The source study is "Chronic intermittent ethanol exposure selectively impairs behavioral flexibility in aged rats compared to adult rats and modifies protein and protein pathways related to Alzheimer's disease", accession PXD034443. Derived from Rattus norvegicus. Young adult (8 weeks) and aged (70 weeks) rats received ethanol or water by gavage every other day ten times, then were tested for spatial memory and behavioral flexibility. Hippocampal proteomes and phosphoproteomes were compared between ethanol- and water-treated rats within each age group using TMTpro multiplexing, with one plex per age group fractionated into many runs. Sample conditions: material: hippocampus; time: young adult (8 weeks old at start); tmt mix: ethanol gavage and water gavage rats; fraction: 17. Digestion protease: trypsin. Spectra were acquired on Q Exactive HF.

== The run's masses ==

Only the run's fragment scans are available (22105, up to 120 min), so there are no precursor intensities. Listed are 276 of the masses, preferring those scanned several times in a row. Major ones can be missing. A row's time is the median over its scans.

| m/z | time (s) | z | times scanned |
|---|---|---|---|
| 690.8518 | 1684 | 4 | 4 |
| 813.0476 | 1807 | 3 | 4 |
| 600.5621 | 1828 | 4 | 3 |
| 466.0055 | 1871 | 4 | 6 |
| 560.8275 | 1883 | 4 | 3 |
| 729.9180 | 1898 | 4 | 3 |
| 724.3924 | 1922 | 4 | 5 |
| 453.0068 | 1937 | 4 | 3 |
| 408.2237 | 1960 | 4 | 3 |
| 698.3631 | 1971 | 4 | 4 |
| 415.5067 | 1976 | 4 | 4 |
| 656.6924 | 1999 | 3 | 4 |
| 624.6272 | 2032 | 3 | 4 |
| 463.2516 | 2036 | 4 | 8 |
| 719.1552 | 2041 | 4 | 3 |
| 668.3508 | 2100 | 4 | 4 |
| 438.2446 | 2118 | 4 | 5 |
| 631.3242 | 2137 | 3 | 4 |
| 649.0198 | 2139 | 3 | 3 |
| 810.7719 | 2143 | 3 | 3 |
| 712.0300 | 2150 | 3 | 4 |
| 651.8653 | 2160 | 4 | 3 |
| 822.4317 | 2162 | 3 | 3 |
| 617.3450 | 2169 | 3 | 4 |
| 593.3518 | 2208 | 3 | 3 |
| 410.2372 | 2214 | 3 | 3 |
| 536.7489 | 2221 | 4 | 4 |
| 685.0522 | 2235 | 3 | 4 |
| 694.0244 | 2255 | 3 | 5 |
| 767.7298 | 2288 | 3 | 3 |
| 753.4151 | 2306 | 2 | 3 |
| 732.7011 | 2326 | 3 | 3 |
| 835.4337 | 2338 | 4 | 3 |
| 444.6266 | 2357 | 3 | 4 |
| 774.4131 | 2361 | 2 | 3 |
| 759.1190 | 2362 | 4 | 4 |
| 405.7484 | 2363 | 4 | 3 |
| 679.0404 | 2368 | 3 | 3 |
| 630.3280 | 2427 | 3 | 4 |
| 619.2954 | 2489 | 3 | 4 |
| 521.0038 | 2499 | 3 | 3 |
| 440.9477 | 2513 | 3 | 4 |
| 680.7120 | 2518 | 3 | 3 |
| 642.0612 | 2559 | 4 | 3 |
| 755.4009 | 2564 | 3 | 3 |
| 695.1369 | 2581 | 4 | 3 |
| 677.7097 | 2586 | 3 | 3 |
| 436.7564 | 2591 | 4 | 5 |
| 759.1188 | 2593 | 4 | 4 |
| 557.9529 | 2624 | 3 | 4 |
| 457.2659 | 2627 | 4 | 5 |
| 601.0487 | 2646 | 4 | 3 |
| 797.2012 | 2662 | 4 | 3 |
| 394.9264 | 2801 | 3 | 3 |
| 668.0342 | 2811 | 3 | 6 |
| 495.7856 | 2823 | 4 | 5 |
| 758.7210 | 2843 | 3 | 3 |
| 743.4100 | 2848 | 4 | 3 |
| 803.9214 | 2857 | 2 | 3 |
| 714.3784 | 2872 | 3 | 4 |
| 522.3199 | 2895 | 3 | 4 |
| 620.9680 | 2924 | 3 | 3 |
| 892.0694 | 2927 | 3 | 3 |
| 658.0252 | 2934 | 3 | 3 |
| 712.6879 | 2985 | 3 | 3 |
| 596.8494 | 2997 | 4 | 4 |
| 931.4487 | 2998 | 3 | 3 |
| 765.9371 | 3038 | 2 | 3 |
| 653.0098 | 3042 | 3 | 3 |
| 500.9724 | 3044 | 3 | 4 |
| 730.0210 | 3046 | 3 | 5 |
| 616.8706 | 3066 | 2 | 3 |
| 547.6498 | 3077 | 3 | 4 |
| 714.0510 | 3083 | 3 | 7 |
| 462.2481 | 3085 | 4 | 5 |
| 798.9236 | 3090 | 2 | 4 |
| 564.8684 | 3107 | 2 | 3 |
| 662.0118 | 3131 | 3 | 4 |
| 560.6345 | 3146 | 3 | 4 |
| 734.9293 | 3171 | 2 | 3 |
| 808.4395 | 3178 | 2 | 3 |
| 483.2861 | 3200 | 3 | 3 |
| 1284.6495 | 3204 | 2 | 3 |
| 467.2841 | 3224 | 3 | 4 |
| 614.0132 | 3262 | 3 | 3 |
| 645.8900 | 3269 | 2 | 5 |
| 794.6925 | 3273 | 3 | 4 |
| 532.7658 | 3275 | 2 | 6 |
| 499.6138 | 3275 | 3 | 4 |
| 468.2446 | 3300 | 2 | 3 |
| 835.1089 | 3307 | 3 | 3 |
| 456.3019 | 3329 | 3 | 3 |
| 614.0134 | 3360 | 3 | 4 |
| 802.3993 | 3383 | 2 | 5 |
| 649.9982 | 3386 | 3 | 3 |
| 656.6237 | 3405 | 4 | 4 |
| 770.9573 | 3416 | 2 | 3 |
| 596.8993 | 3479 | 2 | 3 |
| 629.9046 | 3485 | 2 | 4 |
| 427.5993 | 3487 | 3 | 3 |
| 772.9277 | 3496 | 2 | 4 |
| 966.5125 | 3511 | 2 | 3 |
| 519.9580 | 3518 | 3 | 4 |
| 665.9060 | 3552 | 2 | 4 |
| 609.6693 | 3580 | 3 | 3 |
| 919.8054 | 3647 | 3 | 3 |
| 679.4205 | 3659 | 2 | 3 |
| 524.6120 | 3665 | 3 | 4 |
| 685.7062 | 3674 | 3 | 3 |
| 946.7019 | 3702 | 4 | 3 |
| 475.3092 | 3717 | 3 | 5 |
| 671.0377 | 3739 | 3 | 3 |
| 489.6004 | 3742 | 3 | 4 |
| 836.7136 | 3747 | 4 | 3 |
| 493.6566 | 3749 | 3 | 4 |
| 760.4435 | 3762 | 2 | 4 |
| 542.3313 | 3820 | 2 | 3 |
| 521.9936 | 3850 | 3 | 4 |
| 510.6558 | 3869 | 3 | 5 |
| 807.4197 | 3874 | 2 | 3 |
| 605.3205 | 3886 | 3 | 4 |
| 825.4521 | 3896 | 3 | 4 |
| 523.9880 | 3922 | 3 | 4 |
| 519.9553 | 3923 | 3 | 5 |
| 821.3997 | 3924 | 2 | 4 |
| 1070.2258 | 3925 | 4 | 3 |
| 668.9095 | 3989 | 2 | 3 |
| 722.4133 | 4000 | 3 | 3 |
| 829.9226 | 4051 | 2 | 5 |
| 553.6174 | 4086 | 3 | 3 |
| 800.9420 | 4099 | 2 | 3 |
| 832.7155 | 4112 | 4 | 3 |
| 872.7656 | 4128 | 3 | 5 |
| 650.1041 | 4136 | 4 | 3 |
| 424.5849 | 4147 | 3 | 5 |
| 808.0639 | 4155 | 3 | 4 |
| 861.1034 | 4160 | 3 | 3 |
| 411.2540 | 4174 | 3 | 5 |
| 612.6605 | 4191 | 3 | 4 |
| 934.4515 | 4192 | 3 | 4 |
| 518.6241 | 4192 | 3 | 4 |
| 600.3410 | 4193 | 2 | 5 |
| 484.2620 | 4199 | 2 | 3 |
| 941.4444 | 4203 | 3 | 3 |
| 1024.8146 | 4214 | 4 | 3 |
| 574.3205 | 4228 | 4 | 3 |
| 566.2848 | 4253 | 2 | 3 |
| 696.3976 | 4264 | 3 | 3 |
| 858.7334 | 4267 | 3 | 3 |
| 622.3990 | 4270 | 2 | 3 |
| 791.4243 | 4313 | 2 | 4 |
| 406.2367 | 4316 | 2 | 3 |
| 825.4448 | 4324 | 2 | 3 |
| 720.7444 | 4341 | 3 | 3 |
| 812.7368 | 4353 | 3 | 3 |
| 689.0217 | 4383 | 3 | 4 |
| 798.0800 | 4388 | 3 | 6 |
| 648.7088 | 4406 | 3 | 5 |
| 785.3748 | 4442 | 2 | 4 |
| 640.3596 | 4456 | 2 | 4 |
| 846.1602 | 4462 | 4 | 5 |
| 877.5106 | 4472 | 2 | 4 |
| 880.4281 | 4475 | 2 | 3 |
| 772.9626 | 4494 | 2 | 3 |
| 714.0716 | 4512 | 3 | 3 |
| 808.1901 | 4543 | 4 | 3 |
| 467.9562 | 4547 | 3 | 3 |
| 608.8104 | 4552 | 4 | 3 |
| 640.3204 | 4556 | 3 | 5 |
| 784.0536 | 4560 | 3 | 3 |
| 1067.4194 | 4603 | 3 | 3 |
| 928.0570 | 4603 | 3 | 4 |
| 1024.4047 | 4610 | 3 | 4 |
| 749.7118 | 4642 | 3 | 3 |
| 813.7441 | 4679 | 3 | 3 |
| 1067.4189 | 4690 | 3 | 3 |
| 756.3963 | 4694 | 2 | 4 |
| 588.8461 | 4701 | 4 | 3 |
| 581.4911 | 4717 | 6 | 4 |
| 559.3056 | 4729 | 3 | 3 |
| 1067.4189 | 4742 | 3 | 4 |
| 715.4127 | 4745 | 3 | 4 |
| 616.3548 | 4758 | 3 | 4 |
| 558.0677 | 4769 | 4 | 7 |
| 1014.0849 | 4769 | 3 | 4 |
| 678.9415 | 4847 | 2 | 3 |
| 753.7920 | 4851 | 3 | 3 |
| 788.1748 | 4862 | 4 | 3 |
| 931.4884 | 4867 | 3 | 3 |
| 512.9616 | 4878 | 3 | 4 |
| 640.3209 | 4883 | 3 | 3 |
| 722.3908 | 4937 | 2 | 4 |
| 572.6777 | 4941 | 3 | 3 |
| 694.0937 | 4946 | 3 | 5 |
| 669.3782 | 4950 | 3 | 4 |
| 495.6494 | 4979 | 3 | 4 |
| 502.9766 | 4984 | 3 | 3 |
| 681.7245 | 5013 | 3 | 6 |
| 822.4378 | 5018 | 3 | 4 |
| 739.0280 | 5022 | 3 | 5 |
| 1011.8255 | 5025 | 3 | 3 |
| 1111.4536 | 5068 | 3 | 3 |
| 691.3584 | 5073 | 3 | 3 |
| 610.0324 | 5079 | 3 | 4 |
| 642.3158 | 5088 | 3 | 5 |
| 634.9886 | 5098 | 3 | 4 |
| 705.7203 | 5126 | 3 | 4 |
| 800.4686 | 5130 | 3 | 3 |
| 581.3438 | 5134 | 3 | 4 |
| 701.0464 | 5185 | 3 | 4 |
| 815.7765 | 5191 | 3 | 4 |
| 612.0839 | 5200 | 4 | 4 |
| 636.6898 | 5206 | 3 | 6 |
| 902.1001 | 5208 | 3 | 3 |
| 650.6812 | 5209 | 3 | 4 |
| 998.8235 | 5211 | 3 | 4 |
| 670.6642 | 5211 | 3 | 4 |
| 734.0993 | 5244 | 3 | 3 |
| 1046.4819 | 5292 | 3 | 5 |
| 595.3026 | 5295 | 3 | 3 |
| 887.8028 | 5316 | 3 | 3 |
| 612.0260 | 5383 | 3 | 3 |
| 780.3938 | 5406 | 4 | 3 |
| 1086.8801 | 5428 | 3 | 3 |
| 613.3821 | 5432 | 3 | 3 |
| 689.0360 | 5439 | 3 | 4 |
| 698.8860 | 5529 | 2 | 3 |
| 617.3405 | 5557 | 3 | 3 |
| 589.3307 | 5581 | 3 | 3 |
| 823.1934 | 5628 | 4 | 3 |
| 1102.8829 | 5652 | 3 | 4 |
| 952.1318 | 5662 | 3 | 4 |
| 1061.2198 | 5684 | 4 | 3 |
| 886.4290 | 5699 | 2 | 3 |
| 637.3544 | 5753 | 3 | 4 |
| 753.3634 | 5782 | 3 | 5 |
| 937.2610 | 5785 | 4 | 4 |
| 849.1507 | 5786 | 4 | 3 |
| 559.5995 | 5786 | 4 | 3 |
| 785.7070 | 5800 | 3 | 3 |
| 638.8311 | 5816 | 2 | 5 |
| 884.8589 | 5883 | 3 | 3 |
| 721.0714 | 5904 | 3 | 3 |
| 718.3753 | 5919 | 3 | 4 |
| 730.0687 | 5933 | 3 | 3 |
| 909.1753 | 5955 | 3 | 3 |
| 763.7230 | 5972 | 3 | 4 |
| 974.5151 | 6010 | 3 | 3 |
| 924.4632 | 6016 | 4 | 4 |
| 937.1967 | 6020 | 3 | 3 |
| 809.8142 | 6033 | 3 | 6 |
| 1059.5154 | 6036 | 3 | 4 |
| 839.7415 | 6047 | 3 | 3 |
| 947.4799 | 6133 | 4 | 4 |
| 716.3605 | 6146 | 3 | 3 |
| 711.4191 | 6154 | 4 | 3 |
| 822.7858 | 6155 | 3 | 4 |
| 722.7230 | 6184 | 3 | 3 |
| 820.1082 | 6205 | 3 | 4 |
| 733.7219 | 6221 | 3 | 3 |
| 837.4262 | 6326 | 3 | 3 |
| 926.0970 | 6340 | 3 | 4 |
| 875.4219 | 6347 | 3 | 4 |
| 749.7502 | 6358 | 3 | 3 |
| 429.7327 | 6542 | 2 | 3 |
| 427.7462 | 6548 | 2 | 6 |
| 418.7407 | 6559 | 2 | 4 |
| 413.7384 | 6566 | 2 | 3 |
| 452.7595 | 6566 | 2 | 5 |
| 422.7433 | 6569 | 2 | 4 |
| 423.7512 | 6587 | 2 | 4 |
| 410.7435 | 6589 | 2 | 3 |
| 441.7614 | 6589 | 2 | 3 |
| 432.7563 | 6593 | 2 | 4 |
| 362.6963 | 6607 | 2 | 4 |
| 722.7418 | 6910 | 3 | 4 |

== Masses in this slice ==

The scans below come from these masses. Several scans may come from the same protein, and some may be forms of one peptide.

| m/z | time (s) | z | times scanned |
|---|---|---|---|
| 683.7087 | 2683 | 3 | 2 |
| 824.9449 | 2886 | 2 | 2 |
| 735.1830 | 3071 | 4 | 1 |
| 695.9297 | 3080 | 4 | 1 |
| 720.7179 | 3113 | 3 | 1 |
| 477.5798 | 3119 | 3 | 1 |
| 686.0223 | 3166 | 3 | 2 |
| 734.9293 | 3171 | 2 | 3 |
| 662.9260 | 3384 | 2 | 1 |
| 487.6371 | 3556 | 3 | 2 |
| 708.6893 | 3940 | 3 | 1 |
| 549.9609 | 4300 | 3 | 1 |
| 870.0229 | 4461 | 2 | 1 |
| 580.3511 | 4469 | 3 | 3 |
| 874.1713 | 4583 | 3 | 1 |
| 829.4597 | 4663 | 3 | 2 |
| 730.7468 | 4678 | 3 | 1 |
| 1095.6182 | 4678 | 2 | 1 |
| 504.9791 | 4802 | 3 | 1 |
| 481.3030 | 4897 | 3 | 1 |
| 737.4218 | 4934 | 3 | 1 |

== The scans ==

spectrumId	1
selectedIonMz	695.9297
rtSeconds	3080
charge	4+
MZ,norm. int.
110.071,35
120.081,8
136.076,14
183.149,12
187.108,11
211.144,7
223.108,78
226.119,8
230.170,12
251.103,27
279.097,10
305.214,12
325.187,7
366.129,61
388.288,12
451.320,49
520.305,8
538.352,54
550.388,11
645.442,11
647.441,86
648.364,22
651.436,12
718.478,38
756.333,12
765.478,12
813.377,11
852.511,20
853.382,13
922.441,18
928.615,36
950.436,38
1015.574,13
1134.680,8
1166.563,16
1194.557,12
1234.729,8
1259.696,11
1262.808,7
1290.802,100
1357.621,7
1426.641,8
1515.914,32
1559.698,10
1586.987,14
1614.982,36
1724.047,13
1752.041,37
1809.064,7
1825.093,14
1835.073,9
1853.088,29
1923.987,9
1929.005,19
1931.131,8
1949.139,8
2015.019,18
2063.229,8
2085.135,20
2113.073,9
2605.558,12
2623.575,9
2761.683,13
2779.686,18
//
Possible peptides:
1) [+304.2071]-SQQPLK[+304.2071]PQVHTPIAPVK[+304.2071] (prob. 99%)
Protein: SCY1-like protein 2 (Scyl2, A0A0G2JVC2)
Peak identities:
immonium H: 110.071
internal-PL-CO: 183.149
internal-PL: 211.144
internal-QP: 226.119
whole tag: 305.214
internal-PQV: 325.187
y1: 451.320
b2: 520.305
y2: 550.388
y3: 647.441
b3: 648.364
y4: 718.478
y6: 928.615
a6: 1262.808
b6: 1290.802
b8: 1515.914
a9: 1586.987
b9: 1614.982
a10: 1724.047
b10: 1752.041
a11: 1825.093
b11-H2O: 1835.073
b11: 1853.088
b13: 2063.229

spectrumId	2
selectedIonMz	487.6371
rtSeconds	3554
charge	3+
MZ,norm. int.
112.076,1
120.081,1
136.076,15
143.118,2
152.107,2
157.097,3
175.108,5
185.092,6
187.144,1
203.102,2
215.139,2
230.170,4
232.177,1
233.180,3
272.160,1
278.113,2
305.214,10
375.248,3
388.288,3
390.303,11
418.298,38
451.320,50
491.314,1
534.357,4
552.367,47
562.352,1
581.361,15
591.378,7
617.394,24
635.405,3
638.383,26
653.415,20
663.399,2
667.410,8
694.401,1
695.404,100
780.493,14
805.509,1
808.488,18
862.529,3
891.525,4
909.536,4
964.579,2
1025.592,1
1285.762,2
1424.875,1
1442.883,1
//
Possible peptides:
1) [+304.2071]-IYGGLTTK[+304.2071] (prob. 99%)
Protein: Programmed cell death 6-interacting protein (Pdcd6ip, Q9QZA2)
Peak identities:
immonium Y: 136.076
internal-TT-CO: 175.108
internal-TT-H2O: 185.092
internal-LT-CO: 187.144
internal-TT: 203.102
internal-LT: 215.139
internal-GLT: 272.160
internal-YGG: 278.113
whole tag: 305.214
a1: 390.303
b1: 418.298
y1: 451.320
y2-H2O: 534.357
y2: 552.367
b2: 581.361
y3-H2O: 635.405
b3: 638.383
y3: 653.415
a4: 667.410
b4: 695.404
a5: 780.493
y5-H2O: 805.509
b5: 808.488
y6-H2O: 862.529
b6-H2O: 891.525
b6: 909.536
y7-H2O: 1025.592

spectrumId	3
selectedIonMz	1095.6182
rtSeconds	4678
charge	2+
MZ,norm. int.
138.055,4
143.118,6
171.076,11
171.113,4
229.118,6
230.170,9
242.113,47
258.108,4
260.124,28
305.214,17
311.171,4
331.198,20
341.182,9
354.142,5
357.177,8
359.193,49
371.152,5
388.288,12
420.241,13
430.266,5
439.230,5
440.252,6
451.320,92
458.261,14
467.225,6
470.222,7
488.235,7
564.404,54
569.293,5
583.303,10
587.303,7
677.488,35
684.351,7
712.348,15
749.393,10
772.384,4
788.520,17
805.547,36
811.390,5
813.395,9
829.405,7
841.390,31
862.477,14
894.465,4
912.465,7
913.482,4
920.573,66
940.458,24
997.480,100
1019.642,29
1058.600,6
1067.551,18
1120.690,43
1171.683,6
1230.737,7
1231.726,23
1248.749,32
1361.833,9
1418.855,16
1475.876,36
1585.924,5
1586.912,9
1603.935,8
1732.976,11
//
Possible peptides:
1) STAVVEQGGIQTVDQLIK[+304.2071] (prob. 99%)
Protein: Programmed cell death 6-interacting protein (Pdcd6ip, Q9QZA2)
Peak identities:
internal-AV-CO: 143.118
b2-H2O: 171.076
internal-AV: 171.113
internal-VE: 229.118
b3-H2O: 242.113
internal-EQ: 258.108
b3: 260.124
whole tag: 305.214
a4: 331.198
b4-H2O: 341.182
internal-VEQ: 357.177
b4: 359.193
a5: 430.266
b5-H2O: 440.252
y1: 451.320
b5: 458.261
y2: 564.404
b6-H2O: 569.293
b6: 587.303
y3: 677.488
b8: 772.384
y4-NH3: 788.520
y4: 805.547
b9-H2O: 811.390
b9: 829.405
y5: 920.573
y6: 1019.642
y7: 1120.690
y8-H2O: 1230.737
y8-NH3: 1231.726
y8: 1248.749
y9: 1361.833
y10: 1418.855
y11: 1475.876
y12-H2O: 1585.924
y12-NH3: 1586.912
y12: 1603.935
y13: 1732.976

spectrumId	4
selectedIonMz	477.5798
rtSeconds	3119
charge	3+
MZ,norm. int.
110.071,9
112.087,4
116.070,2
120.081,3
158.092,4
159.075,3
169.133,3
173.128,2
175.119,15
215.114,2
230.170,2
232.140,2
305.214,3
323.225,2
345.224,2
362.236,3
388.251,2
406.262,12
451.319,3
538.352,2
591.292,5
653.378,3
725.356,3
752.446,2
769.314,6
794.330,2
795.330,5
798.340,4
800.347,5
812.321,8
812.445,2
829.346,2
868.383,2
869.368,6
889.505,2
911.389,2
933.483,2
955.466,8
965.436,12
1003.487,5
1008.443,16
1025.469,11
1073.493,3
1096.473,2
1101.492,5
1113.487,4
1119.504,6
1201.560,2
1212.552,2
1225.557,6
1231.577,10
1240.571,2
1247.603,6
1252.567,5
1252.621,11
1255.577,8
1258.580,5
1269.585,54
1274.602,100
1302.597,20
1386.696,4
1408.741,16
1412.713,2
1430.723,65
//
Possible peptides:
1) [+304.2071]-TPVSEDMLGR with a sodium ion in place of a proton (+21.982 Da) (unlocalised) (prob. 90%)
Protein: V-type proton ATPase subunit B, brain isoform (Atp6v1b2, P62815)
Peak identities:
immonium R-NH3: 112.087
y1-NH3: 158.092
y1: 175.119
y2-NH3: 215.114
y2: 232.140
whole tag: 305.214
y3: 345.224
b1: 406.262
y5: 591.292
y7-NH3: 812.321
y7: 829.346
y8-NH3: 911.389
b6: 955.466
y9-NH3: 1008.443
y9: 1025.469
parent: 1430.723

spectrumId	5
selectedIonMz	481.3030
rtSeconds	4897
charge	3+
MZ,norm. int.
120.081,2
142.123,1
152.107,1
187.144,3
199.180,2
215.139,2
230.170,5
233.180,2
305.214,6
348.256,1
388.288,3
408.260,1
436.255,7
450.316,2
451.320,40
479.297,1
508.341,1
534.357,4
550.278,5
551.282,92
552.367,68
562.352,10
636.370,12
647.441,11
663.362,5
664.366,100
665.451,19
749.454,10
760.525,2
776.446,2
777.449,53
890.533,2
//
Possible peptides:
1) [+304.2071]-MDLLLTK[+304.2071] (prob. 99%)
Protein: SCY1-like protein 2 (Scyl2, A0A0G2JVC2)
Peak identities:
internal-LT-CO: 187.144
internal-LT: 215.139
whole tag: 305.214
a1: 408.260
b1: 436.255
y1: 451.320
y2-H2O: 534.357
b2: 551.282
y2: 552.367
a3: 636.370
y3-H2O: 647.441
b3: 664.366
y3: 665.451
a4: 749.454
y4-H2O: 760.525
b4: 777.449
b5: 890.533

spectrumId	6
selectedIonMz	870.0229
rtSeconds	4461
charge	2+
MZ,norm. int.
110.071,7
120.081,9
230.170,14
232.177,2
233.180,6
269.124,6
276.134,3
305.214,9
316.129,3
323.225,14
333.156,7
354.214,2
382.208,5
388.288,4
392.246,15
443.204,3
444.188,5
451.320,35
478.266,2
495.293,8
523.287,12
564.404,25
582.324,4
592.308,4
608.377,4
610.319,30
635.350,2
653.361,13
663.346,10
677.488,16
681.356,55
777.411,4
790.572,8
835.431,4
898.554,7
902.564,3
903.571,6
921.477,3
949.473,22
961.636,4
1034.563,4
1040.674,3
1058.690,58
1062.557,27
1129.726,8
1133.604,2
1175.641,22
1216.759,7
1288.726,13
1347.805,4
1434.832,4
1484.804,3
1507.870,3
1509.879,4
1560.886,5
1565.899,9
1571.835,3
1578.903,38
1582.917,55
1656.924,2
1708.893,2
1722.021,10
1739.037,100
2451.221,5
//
Possible peptides:
1) [+304.2071]-SMSAPGNLLLK[+304.2071] (prob. 99%)
Protein: Calcium/calmodulin-dependent protein kinase kinase 1 (Camkk1, P97756)
Peak identities:
internal-PGN: 269.124
whole tag: 305.214
internal-PGNL: 382.208
b1: 392.246
y1: 451.320
a2: 495.293
b2: 523.287
y2: 564.404
a3: 582.324
b3-H2O: 592.308
internal-PGNLLL: 608.377
b3: 610.319
a4: 653.361
b4-H2O: 663.346
y3: 677.488
b4: 681.356
y4: 790.572
b6: 835.431
a7: 921.477
b7: 949.473
y6: 961.636
a8: 1034.563
y7: 1058.690
b8: 1062.557
y8: 1129.726
b9: 1175.641
y9: 1216.759
b10: 1288.726
y10: 1347.805
parent: 1739.037

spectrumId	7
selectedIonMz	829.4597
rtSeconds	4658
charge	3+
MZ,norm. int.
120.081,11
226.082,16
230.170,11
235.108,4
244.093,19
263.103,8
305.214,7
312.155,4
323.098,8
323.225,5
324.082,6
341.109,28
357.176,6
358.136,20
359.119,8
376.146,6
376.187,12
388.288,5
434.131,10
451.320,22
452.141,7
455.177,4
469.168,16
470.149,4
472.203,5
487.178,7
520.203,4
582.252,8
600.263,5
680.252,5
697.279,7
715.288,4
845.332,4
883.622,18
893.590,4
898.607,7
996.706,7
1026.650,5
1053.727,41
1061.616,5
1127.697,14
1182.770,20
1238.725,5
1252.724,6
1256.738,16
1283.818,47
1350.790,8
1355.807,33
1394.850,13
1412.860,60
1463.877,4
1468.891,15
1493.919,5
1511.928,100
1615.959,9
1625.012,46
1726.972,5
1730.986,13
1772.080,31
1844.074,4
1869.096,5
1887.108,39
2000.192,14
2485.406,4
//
Possible peptides:
1) ENDQLDFIVETEGLK[+304.2071]K[+304.2071] (prob. 99%)
Protein: Tripartite motif-containing protein 2 (Trim2, D3ZQG6)
Peak identities:
immonium F: 120.081
b2-H2O: 226.082
internal-DF-CO: 235.108
b2: 244.093
internal-DF: 263.103
whole tag: 305.214
b3-H2O: 341.109
internal-DQL: 357.176
internal-NDQ: 358.136
b3: 359.119
internal-LDF: 376.187
y1: 451.320
b4-H2O: 469.168
b4-NH3: 470.149
internal-DQLD: 472.203
b4: 487.178
b5-H2O: 582.252
b5: 600.263
b6-H2O: 697.279
b6: 715.288
b7-NH3: 845.332
y2: 883.622
y3: 996.706
y4: 1053.727
y5: 1182.770
y6: 1283.818
y7-H2O: 1394.850
y7: 1412.860
y8-H2O: 1493.919
y8: 1511.928
y9: 1625.012
y10: 1772.080
y11-H2O: 1869.096
y11: 1887.108
y12: 2000.192

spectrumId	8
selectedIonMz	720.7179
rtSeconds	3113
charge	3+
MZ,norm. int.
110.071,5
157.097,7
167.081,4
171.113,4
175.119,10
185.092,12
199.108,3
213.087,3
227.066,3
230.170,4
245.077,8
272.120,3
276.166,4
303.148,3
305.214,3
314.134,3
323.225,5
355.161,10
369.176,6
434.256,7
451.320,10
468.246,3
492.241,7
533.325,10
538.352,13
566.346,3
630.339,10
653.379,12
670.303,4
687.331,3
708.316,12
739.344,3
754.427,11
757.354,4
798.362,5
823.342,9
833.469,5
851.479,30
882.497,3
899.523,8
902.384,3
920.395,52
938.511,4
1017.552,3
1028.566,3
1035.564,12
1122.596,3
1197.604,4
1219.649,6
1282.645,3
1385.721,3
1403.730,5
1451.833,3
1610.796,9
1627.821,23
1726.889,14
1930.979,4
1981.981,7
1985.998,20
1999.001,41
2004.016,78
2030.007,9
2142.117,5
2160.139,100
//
Possible peptides:
1) [+304.2071]-EVPSGTAGEEIRPLMNR (prob. 90%)
Protein: Adapter protein GRID (Grap2, Q3KR57)
Peak identities:
y1: 175.119
whole tag: 305.214
b1: 434.256
b2: 533.325
y5: 630.339
y7-NH3: 882.497
y7: 899.523
y8: 1028.566
y10-NH3: 1197.604
y15-NH3: 1610.796
y15: 1627.821
y16: 1726.889
parent: 2160.139

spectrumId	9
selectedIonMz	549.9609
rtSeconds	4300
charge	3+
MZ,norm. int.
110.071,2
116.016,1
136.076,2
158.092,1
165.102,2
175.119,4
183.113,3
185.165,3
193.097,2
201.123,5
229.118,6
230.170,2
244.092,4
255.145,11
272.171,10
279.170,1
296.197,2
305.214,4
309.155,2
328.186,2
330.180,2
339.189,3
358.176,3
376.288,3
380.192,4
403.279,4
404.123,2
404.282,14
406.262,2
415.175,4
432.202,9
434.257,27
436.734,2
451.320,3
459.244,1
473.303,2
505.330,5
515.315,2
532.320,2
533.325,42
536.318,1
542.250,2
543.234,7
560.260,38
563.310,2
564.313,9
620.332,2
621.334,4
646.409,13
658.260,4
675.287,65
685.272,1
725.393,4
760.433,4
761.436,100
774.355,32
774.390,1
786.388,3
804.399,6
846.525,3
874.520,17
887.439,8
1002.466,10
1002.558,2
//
Possible peptides:
1) [+304.2071]-EVLDLVDQC[+57.0215]PR (prob. 99%)
Protein: UMP-CMP kinase 2, mitochondrial (Cmpk2, D3ZC63)
Peak identities:
y1-NH3: 158.092
y1: 175.119
internal-LD-CO: 201.123
internal-LD: 229.118
internal-DQ: 244.092
y2-NH3: 255.145
y2: 272.171
whole tag: 305.214
internal-VLD: 328.186
internal-DQC[+57.0215]: 404.123
a1: 406.262
y3-NH3: 415.175
y3: 432.202
b1: 434.257
a2: 505.330
b2-H2O: 515.315
b2: 533.325
y4-H2O: 542.250
y4-NH3: 543.234
y4: 560.260
b3: 646.409
y5-NH3: 658.260
y5: 675.287
b4: 761.436
y6: 774.355
a5: 846.525
b5: 874.520
y7: 887.439
y8: 1002.466

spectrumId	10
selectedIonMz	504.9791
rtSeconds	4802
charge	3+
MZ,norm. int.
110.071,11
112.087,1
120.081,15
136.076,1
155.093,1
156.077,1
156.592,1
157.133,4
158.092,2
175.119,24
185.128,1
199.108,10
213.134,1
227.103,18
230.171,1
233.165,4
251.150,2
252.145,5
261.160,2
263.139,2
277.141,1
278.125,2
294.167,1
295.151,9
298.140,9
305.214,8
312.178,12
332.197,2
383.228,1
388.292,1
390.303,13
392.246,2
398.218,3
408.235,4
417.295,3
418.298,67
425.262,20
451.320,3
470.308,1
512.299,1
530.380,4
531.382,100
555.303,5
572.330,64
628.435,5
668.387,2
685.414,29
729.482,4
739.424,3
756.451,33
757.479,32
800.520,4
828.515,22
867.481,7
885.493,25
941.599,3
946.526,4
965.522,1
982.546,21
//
Possible peptides:
1) [+304.2071]-LLPEAIFLHR (prob. 99%)
Protein: Dol-P-Man:Man(5)GlcNAc(2)-PP-Dol alpha-1,3-mannosyltransferase (Alg3, F1M8K7)
Peak identities:
immonium H: 110.071
immonium R-NH3: 112.087
immonium F: 120.081
y2(2+): 156.592
internal-AI-CO: 157.133
y1-NH3: 158.092
y1: 175.119
internal-AI: 185.128
internal-PE-CO: 199.108
y3(2+): 213.134
internal-PE: 227.103
internal-IF-CO: 233.165
internal-LH: 251.150
internal-IF: 261.160
y2-H2O: 294.167
y2-NH3: 295.151
internal-PEA: 298.140
whole tag: 305.214
y2: 312.178
internal-AIF: 332.197
a1: 390.303
internal-FLH: 398.218
y3-NH3: 408.235
b1: 418.298
y3: 425.262
b2: 531.382
y4-NH3: 555.303
y4: 572.330
b3: 628.435
y5-NH3: 668.387
y5: 685.414
a4: 729.482
y6-NH3: 739.424
y6: 756.451
b4: 757.479
a5: 800.520
b5: 828.515
y7-H2O: 867.481
y7: 885.493
b6: 941.599
y8-NH3: 965.522
y8: 982.546

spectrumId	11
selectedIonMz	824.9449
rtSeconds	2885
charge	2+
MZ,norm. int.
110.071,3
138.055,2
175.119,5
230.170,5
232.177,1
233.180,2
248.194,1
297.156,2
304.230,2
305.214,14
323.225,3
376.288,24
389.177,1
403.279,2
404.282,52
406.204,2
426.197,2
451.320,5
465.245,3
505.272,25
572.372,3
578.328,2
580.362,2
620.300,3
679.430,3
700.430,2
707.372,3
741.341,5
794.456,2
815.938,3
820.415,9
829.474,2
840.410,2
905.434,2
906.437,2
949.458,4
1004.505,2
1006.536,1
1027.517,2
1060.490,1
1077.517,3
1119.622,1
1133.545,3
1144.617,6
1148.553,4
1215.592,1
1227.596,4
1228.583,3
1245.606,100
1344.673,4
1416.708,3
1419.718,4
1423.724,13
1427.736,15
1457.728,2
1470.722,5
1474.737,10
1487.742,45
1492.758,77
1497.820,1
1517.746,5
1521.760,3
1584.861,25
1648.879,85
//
Possible peptides:
1) [+304.2071]-VPAQESLDVSGSR (prob. 99%)
Protein: Cyclin-dependent kinase inhibitor 1B (Cdkn1b, A0ABK0LCD0)
Peak identities:
y1: 175.119
internal-PAQ: 297.156
whole tag: 305.214
a1: 376.288
y4-NH3: 389.177
b1: 404.282
y4: 406.204
internal-PAQE: 426.197
y5: 505.272
b3: 572.372
y6: 620.300
b4: 700.430
parent-H2O(2+): 815.938
y8: 820.415
b5: 829.474
y9: 949.458
y10-NH3: 1060.490
y10: 1077.517
b8: 1144.617
y11: 1148.553
y12-H2O: 1227.596
y12-NH3: 1228.583
y12: 1245.606
parent: 1648.879

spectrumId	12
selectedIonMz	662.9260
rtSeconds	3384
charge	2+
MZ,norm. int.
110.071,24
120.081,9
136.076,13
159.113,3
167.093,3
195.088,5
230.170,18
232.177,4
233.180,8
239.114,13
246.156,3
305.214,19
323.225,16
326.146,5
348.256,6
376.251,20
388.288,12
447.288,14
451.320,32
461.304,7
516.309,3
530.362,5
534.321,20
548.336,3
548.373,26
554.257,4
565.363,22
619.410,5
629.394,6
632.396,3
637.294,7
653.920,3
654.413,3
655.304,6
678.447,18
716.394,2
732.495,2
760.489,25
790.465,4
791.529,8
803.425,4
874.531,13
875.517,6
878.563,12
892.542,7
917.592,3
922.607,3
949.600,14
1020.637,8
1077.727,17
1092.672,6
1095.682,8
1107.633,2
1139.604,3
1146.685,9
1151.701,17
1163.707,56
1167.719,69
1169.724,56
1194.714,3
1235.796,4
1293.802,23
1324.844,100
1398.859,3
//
Possible peptides:
1) [+304.2071]-AASLLNK[+304.2071] (prob. 99%)
Protein: Phosphorylase b kinase regulatory subunit (Phkb, Q5RKH5)
Peak identities:
whole tag: 305.214
a1: 348.256
b1: 376.251
b2: 447.288
y1: 451.320
b3-H2O: 516.309
b3: 534.321
y2-NH3: 548.336
y2: 565.363
b4-H2O: 629.394
parent-H2O(2+): 653.920
parent-NH3(2+): 654.413
y3: 678.447
a5: 732.495
b5: 760.489
y4: 791.529
b6: 874.531
y5: 878.563
y6: 949.600
parent: 1324.844

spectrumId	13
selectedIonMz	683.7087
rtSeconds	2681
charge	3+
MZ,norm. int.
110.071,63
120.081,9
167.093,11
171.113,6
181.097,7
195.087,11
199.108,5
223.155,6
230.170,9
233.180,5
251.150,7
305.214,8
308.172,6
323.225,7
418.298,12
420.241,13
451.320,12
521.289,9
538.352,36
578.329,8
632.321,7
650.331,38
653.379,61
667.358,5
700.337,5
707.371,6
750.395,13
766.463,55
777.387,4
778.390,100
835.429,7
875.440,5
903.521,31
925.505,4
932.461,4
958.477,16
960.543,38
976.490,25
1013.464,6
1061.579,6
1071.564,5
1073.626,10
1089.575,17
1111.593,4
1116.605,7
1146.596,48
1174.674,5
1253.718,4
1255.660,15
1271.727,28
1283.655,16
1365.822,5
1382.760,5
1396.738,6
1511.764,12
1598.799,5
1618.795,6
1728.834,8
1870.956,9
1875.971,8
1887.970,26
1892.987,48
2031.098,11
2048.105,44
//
Possible peptides:
1) [+304.2071]-DTEQPTLGHLDSK[+304.2071] (prob. 99%)
Protein: Serine/threonine-protein kinase MARK2 (Mark2, O08679)
Peak identities:
immonium H: 110.071
internal-GH-CO: 167.093
internal-LG: 171.113
internal-PT-H2O: 181.097
internal-GH: 195.087
internal-PT: 199.108
internal-HL-CO: 223.155
internal-HL: 251.150
whole tag: 305.214
internal-LGH: 308.172
b1: 420.241
y1: 451.320
b2: 521.289
y2: 538.352
b3-H2O: 632.321
b3: 650.331
y3: 653.379
a4: 750.395
y4: 766.463
b4: 778.390
b5: 875.440
y5: 903.521
b6-H2O: 958.477
y6: 960.543
b6: 976.490
a7: 1061.579
b7-H2O: 1071.564
y7: 1073.626
b7: 1089.575
b8: 1146.596
y8: 1174.674
y9-H2O: 1253.718
a9: 1255.660
y9: 1271.727
b9: 1283.655
y10-NH3: 1382.760
b10: 1396.738
b11: 1511.764
b12: 1598.799

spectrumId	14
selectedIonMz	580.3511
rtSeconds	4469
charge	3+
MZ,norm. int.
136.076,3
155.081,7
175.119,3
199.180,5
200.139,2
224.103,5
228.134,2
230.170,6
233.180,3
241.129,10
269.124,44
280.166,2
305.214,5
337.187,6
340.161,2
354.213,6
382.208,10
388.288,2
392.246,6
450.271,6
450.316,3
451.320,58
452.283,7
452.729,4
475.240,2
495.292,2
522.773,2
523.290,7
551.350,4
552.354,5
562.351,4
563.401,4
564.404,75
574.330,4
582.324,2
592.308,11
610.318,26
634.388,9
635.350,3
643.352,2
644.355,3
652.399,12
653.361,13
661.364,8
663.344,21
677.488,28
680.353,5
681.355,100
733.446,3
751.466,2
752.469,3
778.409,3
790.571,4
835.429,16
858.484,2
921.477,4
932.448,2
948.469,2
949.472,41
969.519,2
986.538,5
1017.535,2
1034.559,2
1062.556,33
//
The same neutral mass as scan 6, at another charge and at about the same time. The peaks in common include scan 6's b4, b6, b7, b8, y1, y2, y3 and y4.
Possible peptides:
1) [+304.2071]-SMSAPGNLLLK[+304.2071] (prob. 99%)
Protein: Calcium/calmodulin-dependent protein kinase kinase 1 (Camkk1, P97756)
Peak identities:
internal-PG: 155.081
internal-NL-CO: 200.139
internal-NL: 228.134
internal-PGN: 269.124
whole tag: 305.214
internal-APGN: 340.161
internal-PGNL: 382.208
b1: 392.246
y1: 451.320
a2: 495.292
b2: 523.290
y2: 564.404
a3: 582.324
b3-H2O: 592.308
b3: 610.318
a4: 653.361
b4-H2O: 663.344
y3: 677.488
b4: 681.355
b5: 778.409
y4: 790.571
b6: 835.429
a7: 921.477
b7-NH3: 932.448
b7: 949.472
a8: 1034.559
b8: 1062.556

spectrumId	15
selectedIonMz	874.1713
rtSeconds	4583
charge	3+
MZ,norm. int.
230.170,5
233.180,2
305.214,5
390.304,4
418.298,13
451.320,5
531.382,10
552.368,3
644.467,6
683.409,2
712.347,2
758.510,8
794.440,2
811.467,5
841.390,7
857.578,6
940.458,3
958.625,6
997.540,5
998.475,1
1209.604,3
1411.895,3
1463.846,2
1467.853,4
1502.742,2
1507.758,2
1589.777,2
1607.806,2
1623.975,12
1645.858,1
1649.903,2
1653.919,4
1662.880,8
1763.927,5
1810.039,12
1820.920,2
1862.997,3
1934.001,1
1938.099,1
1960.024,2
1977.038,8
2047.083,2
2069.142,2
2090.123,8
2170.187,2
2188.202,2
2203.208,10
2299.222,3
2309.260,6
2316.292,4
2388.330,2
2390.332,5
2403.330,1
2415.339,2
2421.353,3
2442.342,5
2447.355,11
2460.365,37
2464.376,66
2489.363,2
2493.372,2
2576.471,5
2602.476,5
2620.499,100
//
Possible peptides:
1) [+304.2071]-LLLNVTPTVRPDADQMTK[+304.2071] (prob. 99%)
Protein: SCY1-like protein 2 (Scyl2, A0A0G2JVC2)
Peak identities:
whole tag: 305.214
a1: 390.304
b1: 418.298
y1: 451.320
b2: 531.382
y2: 552.368
b3: 644.467
y3: 683.409
b4: 758.510
y4-NH3: 794.440
y4: 811.467
b5: 857.578
b6: 958.625
y6: 997.540
y8: 1209.604
b10: 1411.895
b12: 1623.975
y12-NH3: 1645.858
y12: 1662.880
y13: 1763.927
b14: 1810.039
y14: 1862.997
b15: 1938.099
y15-NH3: 1960.024
y15: 1977.038
b16: 2069.142
y16: 2090.123
b17: 2170.187
y17: 2203.208
parent: 2620.499

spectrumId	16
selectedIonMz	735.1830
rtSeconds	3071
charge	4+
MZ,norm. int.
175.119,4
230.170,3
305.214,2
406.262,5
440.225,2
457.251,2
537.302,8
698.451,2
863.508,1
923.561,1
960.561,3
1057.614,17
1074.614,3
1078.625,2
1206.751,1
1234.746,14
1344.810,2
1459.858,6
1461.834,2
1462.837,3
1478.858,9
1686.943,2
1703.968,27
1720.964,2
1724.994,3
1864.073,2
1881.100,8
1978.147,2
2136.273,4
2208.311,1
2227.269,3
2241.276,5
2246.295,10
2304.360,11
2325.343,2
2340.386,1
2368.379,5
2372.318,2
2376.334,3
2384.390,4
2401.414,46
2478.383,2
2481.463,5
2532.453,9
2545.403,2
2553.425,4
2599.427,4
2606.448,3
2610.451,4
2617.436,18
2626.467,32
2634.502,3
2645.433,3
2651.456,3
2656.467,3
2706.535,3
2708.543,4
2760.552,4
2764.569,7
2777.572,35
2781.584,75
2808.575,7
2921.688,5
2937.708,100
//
Possible peptides:
1) [+304.2071]-TMPPAK[+304.2071]PQPPARPPPPVLPANR (prob. 99%)
Protein: Programmed cell death 6-interacting protein (Pdcd6ip, Q9QZA2)
Peak identities:
y1: 175.119
whole tag: 305.214
b1: 406.262
y4-NH3: 440.225
y4: 457.251
b2: 537.302
internal-PPAK[+304.2071]: 698.451
y8: 863.508
internal-PPAK[+304.2071]PQ: 923.561
y9: 960.561
y10: 1057.614
a6: 1206.751
b6: 1234.746
b8: 1459.858
y14-NH3: 1461.834
y14-NH3 iso1: 1462.837
y14: 1478.858
y16-NH3: 1686.943
y16: 1703.968
b11: 1724.994
b12-NH3: 1864.073
b12: 1881.100
b13: 1978.147
y17: 2136.273
y19: 2304.360
a17: 2340.386
b17: 2368.379
y20-NH3: 2384.390
y20: 2401.414
b18: 2481.463
y21: 2532.453
parent: 2937.708

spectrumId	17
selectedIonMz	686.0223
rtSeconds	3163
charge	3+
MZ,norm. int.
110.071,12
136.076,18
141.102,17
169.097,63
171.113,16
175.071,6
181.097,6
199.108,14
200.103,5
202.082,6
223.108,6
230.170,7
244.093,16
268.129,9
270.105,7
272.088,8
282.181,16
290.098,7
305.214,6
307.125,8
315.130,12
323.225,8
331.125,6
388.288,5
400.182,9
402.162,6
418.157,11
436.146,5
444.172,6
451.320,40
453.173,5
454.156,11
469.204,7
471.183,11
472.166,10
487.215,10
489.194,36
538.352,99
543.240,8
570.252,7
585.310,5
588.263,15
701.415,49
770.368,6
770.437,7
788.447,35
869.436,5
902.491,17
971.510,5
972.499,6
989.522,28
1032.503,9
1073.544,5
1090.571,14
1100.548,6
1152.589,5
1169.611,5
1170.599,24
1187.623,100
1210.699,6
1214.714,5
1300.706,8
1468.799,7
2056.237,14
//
Possible peptides:
1) SSDQAVPAIPTSNSYSK[+304.2071] (prob. 99%)
Protein: Serine/threonine-protein kinase MARK2 (Mark2, O08679)
Peak identities:
immonium Y: 136.076
internal-PA-CO: 141.102
internal-PA: 169.097
internal-AV: 171.113
b2: 175.071
internal-PT-H2O: 181.097
internal-PT: 199.108
internal-QA: 200.103
internal-SN: 202.082
internal-DQ: 244.093
b3-H2O: 272.088
internal-PAI: 282.181
b3: 290.098
whole tag: 305.214
internal-DQA: 315.130
internal-SDQ: 331.125
internal-PTSN: 400.182
internal-SDQA: 402.162
b4: 418.157
y1: 451.320
b5-H2O: 471.183
b5-NH3: 472.166
internal-PTSNS: 487.215
b5: 489.194
y2: 538.352
b6-H2O: 570.252
y8-H2O(2+): 585.310
b6: 588.263
y3: 701.415
y4-H2O: 770.437
y4: 788.447
b9: 869.436
y5: 902.491
y6-H2O: 971.510
y6-NH3: 972.499
y6: 989.522
y7-NH3: 1073.544
y7: 1090.571
y8-H2O: 1169.611
y8-NH3: 1170.599
y8: 1187.623
y9: 1300.706
y11: 1468.799

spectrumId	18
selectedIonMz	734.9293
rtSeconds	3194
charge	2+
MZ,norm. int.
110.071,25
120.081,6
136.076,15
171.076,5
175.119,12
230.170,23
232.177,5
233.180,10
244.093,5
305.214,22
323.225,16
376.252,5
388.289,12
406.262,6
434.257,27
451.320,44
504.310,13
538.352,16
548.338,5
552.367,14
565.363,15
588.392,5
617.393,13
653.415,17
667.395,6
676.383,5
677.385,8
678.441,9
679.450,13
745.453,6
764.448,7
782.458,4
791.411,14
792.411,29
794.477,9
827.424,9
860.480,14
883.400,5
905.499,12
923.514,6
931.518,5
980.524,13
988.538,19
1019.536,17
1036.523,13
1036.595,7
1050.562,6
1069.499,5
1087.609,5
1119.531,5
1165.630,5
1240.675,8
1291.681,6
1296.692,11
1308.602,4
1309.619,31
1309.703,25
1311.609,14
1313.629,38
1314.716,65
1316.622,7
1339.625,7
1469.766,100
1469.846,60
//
Possible peptides:
1) [+304.2071]-ELEDLNK[+304.2071] (prob. 90%)
Protein: 3',5'-cyclic-AMP phosphodiesterase 4B (Pde4b, P14646) (or a close relative)
Peak identities:
whole tag: 305.214
a1: 406.262
b1: 434.257
y1: 451.320
y2-NH3: 548.338
y2: 565.363
b3: 676.383
y3: 678.441
b4: 791.411

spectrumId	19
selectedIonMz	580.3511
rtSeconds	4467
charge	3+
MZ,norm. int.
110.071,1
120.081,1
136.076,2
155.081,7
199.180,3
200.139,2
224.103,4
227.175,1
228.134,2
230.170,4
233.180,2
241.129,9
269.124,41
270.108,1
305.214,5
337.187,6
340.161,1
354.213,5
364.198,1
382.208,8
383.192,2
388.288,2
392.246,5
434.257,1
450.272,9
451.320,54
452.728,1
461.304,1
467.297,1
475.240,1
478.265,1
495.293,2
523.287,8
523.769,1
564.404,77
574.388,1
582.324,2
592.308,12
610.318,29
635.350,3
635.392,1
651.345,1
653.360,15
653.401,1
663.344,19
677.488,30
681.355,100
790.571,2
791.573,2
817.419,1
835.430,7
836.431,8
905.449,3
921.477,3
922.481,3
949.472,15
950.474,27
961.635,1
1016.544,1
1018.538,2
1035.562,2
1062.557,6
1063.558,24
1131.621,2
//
The same precursor as scan 14 and at about the same time. Shared peaks include that scan's b4, b6, b7, b8, y1, y2, y3 and y4.
Possible peptides:
1) [+304.2071]-SMSAPGNLLLK[+304.2071] (prob. 99%)
Protein: Calcium/calmodulin-dependent protein kinase kinase 1 (Camkk1, P97756)
Peak identities:
internal-PG: 155.081
internal-LL-CO: 199.180
internal-NL-CO: 200.139
internal-LL: 227.175
internal-NL: 228.134
internal-PGN: 269.124
whole tag: 305.214
internal-APGN: 340.161
internal-PGNL: 382.208
b1: 392.246
y1: 451.320
a2: 495.293
b2: 523.287
y2: 564.404
a3: 582.324
b3-H2O: 592.308
b3: 610.318
a4: 653.360
b4-H2O: 663.344
y3: 677.488
b4: 681.355
y4: 790.571
b6-H2O: 817.419
b6: 835.430
a7: 921.477
a7 iso1: 922.481
b7: 949.472
y6: 961.635
b8: 1062.557

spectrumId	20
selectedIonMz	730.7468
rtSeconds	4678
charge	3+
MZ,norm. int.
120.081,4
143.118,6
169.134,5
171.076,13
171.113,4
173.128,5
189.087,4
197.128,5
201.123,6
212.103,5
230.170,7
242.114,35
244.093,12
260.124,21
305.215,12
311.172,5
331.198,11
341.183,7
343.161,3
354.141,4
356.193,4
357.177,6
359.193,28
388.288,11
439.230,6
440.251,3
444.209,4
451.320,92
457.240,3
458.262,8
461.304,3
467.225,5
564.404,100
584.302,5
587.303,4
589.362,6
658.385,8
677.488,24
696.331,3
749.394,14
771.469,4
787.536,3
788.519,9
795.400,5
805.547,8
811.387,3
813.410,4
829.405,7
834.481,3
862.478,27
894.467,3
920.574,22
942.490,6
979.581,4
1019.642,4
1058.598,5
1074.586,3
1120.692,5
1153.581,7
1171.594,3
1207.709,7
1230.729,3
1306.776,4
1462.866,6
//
The same neutral mass as scan 3, at another charge and at about the same time. The peaks in common include that scan's b9, y1, y2, y3, y4, y5, y6 and y7.
Possible peptides:
1) STAVVEQGGIQTVDQLIK[+304.2071] (prob. 99%)
Protein: Programmed cell death 6-interacting protein (Pdcd6ip, Q9QZA2)
Peak identities:
internal-AV-CO: 143.118
b2-H2O: 171.076
internal-AV: 171.113
internal-TV-CO: 173.128
b2: 189.087
internal-TV: 201.123
b3-H2O: 242.114
internal-DQ: 244.093
b3: 260.124
whole tag: 305.215
a4: 331.198
b4-H2O: 341.183
internal-VDQ: 343.161
internal-QGGI: 356.193
internal-VEQ: 357.177
b4: 359.193
b5-H2O: 440.251
internal-QTVD: 444.209
y1: 451.320
b5: 458.262
y2: 564.404
b6: 587.303
y3: 677.488
y4-H2O: 787.536
y4-NH3: 788.519
y4: 805.547
b9-H2O: 811.387
b9: 829.405
y5: 920.574
b10: 942.490
y6: 1019.642
y7: 1120.692
b12-H2O: 1153.581
b12: 1171.594
y8-H2O: 1230.729

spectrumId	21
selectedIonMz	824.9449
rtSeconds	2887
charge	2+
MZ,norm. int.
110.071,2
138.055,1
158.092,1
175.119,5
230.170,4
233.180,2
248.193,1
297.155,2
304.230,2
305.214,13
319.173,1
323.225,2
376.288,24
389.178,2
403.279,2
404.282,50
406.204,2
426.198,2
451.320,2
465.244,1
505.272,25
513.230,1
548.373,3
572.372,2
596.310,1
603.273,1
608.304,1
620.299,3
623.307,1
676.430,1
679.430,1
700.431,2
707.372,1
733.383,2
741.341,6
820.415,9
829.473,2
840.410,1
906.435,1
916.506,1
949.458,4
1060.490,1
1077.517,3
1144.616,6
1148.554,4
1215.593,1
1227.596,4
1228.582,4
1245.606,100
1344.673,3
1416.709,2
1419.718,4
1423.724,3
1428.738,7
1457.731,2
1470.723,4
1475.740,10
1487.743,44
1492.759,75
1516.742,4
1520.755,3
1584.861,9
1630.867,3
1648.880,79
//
Same precursor as scan 11 and at about the same time. Recurring here: scan 11's y4, y5, y6, y8, y9, y10, y11 and y12.
Possible peptides:
1) [+304.2071]-VPAQESLDVSGSR (prob. 99%)
Protein: Cyclin-dependent kinase inhibitor 1B (Cdkn1b, A0ABK0LCD0)
Peak identities:
y1-NH3: 158.092
y1: 175.119
internal-PAQ: 297.155
whole tag: 305.214
y3: 319.173
a1: 376.288
y4-NH3: 389.178
b1: 404.282
y4: 406.204
internal-PAQE: 426.198
y5: 505.272
internal-PAQES: 513.230
b3: 572.372
y6-NH3: 603.273
y6: 620.299
y12(2+): 623.307
b4: 700.431
y7: 733.383
y8: 820.415
b5: 829.473
b6: 916.506
y9: 949.458
y10-NH3: 1060.490
y10: 1077.517
b8: 1144.616
y11: 1148.554
y12-H2O: 1227.596
y12-NH3: 1228.582
y12: 1245.606
b12-NH3: 1457.731
parent: 1648.880

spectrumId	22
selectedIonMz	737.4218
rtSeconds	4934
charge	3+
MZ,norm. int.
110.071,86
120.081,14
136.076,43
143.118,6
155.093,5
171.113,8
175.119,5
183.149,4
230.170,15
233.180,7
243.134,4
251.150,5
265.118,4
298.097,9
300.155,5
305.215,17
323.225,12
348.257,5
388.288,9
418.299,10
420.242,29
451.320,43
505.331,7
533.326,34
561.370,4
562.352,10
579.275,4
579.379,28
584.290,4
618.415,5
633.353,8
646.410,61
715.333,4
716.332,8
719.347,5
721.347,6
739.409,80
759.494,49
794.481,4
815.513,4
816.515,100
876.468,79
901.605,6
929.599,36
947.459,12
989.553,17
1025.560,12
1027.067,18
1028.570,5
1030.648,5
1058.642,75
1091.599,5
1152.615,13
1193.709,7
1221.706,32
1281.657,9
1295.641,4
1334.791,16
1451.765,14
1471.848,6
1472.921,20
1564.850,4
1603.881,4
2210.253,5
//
Possible peptides:
1) [+304.2071]-DIILGLEYLHC[+57.0215]QK[+304.2071] (prob. 99%)
Protein: Calcium/calmodulin-dependent protein kinase kinase 1 (Camkk1, P97756)
Peak identities:
immonium H: 110.071
immonium Y: 136.076
internal-LG-CO: 143.118
internal-LG: 171.113
internal-LE: 243.134
internal-LH: 251.150
internal-HC[+57.0215]: 298.097
internal-GLE: 300.155
whole tag: 305.215
b1: 420.242
y1: 451.320
a2: 505.331
b2: 533.326
y2-H2O: 561.370
y2-NH3: 562.352
y2: 579.379
a3: 618.415
b3: 646.410
y3: 739.409
b4: 759.494
b5: 816.515
y4: 876.468
a6: 901.605
b6: 929.599
y5: 989.553
a7: 1030.648
b7: 1058.642
y6: 1152.615
a8: 1193.709
b8: 1221.706
y7: 1281.657
b9: 1334.791
y9: 1451.765
b10: 1471.848
y10: 1564.850
parent: 2210.253

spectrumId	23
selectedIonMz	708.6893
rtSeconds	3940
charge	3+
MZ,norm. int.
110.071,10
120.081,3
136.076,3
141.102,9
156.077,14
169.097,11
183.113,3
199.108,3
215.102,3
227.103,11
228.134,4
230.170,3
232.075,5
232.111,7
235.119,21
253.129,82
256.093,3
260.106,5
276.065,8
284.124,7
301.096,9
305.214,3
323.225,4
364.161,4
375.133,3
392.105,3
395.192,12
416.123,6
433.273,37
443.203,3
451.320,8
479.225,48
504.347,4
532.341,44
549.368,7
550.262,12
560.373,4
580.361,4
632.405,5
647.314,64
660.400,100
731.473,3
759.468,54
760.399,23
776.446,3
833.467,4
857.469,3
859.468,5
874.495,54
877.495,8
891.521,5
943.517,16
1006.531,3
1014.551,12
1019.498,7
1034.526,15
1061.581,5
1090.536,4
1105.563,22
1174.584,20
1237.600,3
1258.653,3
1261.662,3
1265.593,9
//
Possible peptides:
1) [+304.2071]-QVQVDC[+57.0215]AC[+57.0215]VLPAPEPH (prob. 99%)
Protein: UMP-CMP kinase 2, mitochondrial (Cmpk2, D3ZC63)
Peak identities:
immonium H: 110.071
internal-PA-CO: 141.102
y1: 156.077
internal-PA: 169.097
internal-PE-CO: 199.108
internal-VD: 215.102
internal-PE: 227.103
internal-VQ: 228.134
internal-C[+57.0215]A: 232.075
internal-C[+57.0215]V-CO: 232.111
y2-H2O: 235.119
y2: 253.129
internal-C[+57.0215]V: 260.106
internal-DC[+57.0215]: 276.065
whole tag: 305.214
y3-H2O: 364.161
internal-VDC[+57.0215]: 375.133
internal-C[+57.0215]AC[+57.0215]: 392.105
internal-PAPE: 395.192
b1: 433.273
y4: 479.225
a2: 504.347
b2: 532.341
y5: 550.262
a3: 632.405
y6: 647.314
b3: 660.400
a4: 731.473
b4: 759.468
y7: 760.399
b5-NH3: 857.469
y8: 859.468
b5: 874.495
a6: 1006.531
y9: 1019.498
b6: 1034.526
y10: 1090.536
b7: 1105.563
a8: 1237.600
b8: 1265.593

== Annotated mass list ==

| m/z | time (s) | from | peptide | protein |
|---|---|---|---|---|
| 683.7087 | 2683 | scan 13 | [+304.2071]-DTEQPTLGHLDSK[+304.2071] | Mark2 |
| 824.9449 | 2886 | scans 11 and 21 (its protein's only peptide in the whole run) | [+304.2071]-VPAQESLDVSGSR | Cdkn1b (rests on one peptide) |
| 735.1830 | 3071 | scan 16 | [+304.2071]-TMPPAK[+304.2071]PQPPARPPPPVLPANR | Pdcd6ip |
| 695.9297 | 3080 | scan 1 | [+304.2071]-SQQPLK[+304.2071]PQVHTPIAPVK[+304.2071] | Scyl2 |
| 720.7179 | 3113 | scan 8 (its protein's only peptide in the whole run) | [+304.2071]-EVPSGTAGEEIRPLMNR | Grap2 (rests on one peptide) |
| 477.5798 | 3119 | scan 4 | [+304.2071]-TPVSEDMLGR + a sodium ion in place of a proton (+21.982 Da) (site open) | Atp6v1b2 |
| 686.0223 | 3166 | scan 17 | SSDQAVPAIPTSNSYSK[+304.2071] | Mark2 |
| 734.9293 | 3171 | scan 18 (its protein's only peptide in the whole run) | [+304.2071]-ELEDLNK[+304.2071] | Pde4b (or a close relative) (rests on one peptide) |
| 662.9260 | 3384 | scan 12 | [+304.2071]-AASLLNK[+304.2071] | Phkb |
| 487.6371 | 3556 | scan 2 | [+304.2071]-IYGGLTTK[+304.2071] | Pdcd6ip |
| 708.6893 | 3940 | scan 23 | [+304.2071]-QVQVDC[+57.0215]AC[+57.0215]VLPAPEPH | Cmpk2 |
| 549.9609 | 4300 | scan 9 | [+304.2071]-EVLDLVDQC[+57.0215]PR | Cmpk2 |
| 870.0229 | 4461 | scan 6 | [+304.2071]-SMSAPGNLLLK[+304.2071] | Camkk1 |
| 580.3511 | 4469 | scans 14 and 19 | [+304.2071]-SMSAPGNLLLK[+304.2071] | Camkk1 |
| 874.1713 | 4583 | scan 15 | [+304.2071]-LLLNVTPTVRPDADQMTK[+304.2071] | Scyl2 |
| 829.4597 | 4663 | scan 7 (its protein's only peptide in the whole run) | ENDQLDFIVETEGLK[+304.2071]K[+304.2071] | Trim2 (rests on one peptide) |
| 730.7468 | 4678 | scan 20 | STAVVEQGGIQTVDQLIK[+304.2071] | Pdcd6ip |
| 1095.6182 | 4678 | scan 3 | STAVVEQGGIQTVDQLIK[+304.2071] | Pdcd6ip |
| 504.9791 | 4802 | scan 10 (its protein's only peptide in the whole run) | [+304.2071]-LLPEAIFLHR | Alg3 (rests on one peptide) |
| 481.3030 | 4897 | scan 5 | [+304.2071]-MDLLLTK[+304.2071] | Scyl2 |
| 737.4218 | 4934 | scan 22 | [+304.2071]-DIILGLEYLHC[+57.0215]QK[+304.2071] | Camkk1 |

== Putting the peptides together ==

- Scans 1, 5 and 15: 3 peptides of SCY1-like protein 2 (Scyl2, A0A0G2JVC2). These scans cover residues 306-323, 437-443 and 702-718 of its 934 residues.
- Scans 2, 3, 16 and 20: 3 peptides of Programmed cell death 6-interacting protein (Pdcd6ip, Q9QZA2). These scans cover residues 426-443, 612-619 and 750-771 of its 873 residues.
- Scans 6, 14, 19 and 22: 2 peptides of Calcium/calmodulin-dependent protein kinase kinase 1 (Camkk1, P97756). These scans cover residues 258-270 and 473-483 of its 505 residues.
- Scans 9 and 23: 2 peptides of UMP-CMP kinase 2, mitochondrial (Cmpk2, D3ZC63). These scans cover residues 184-199 and 235-245 of its 447 residues.
- Scans 13 and 17: 2 peptides of Serine/threonine-protein kinase MARK2 (Mark2, O08679). These scans cover residues 15-27 and 408-424 of its 722 residues.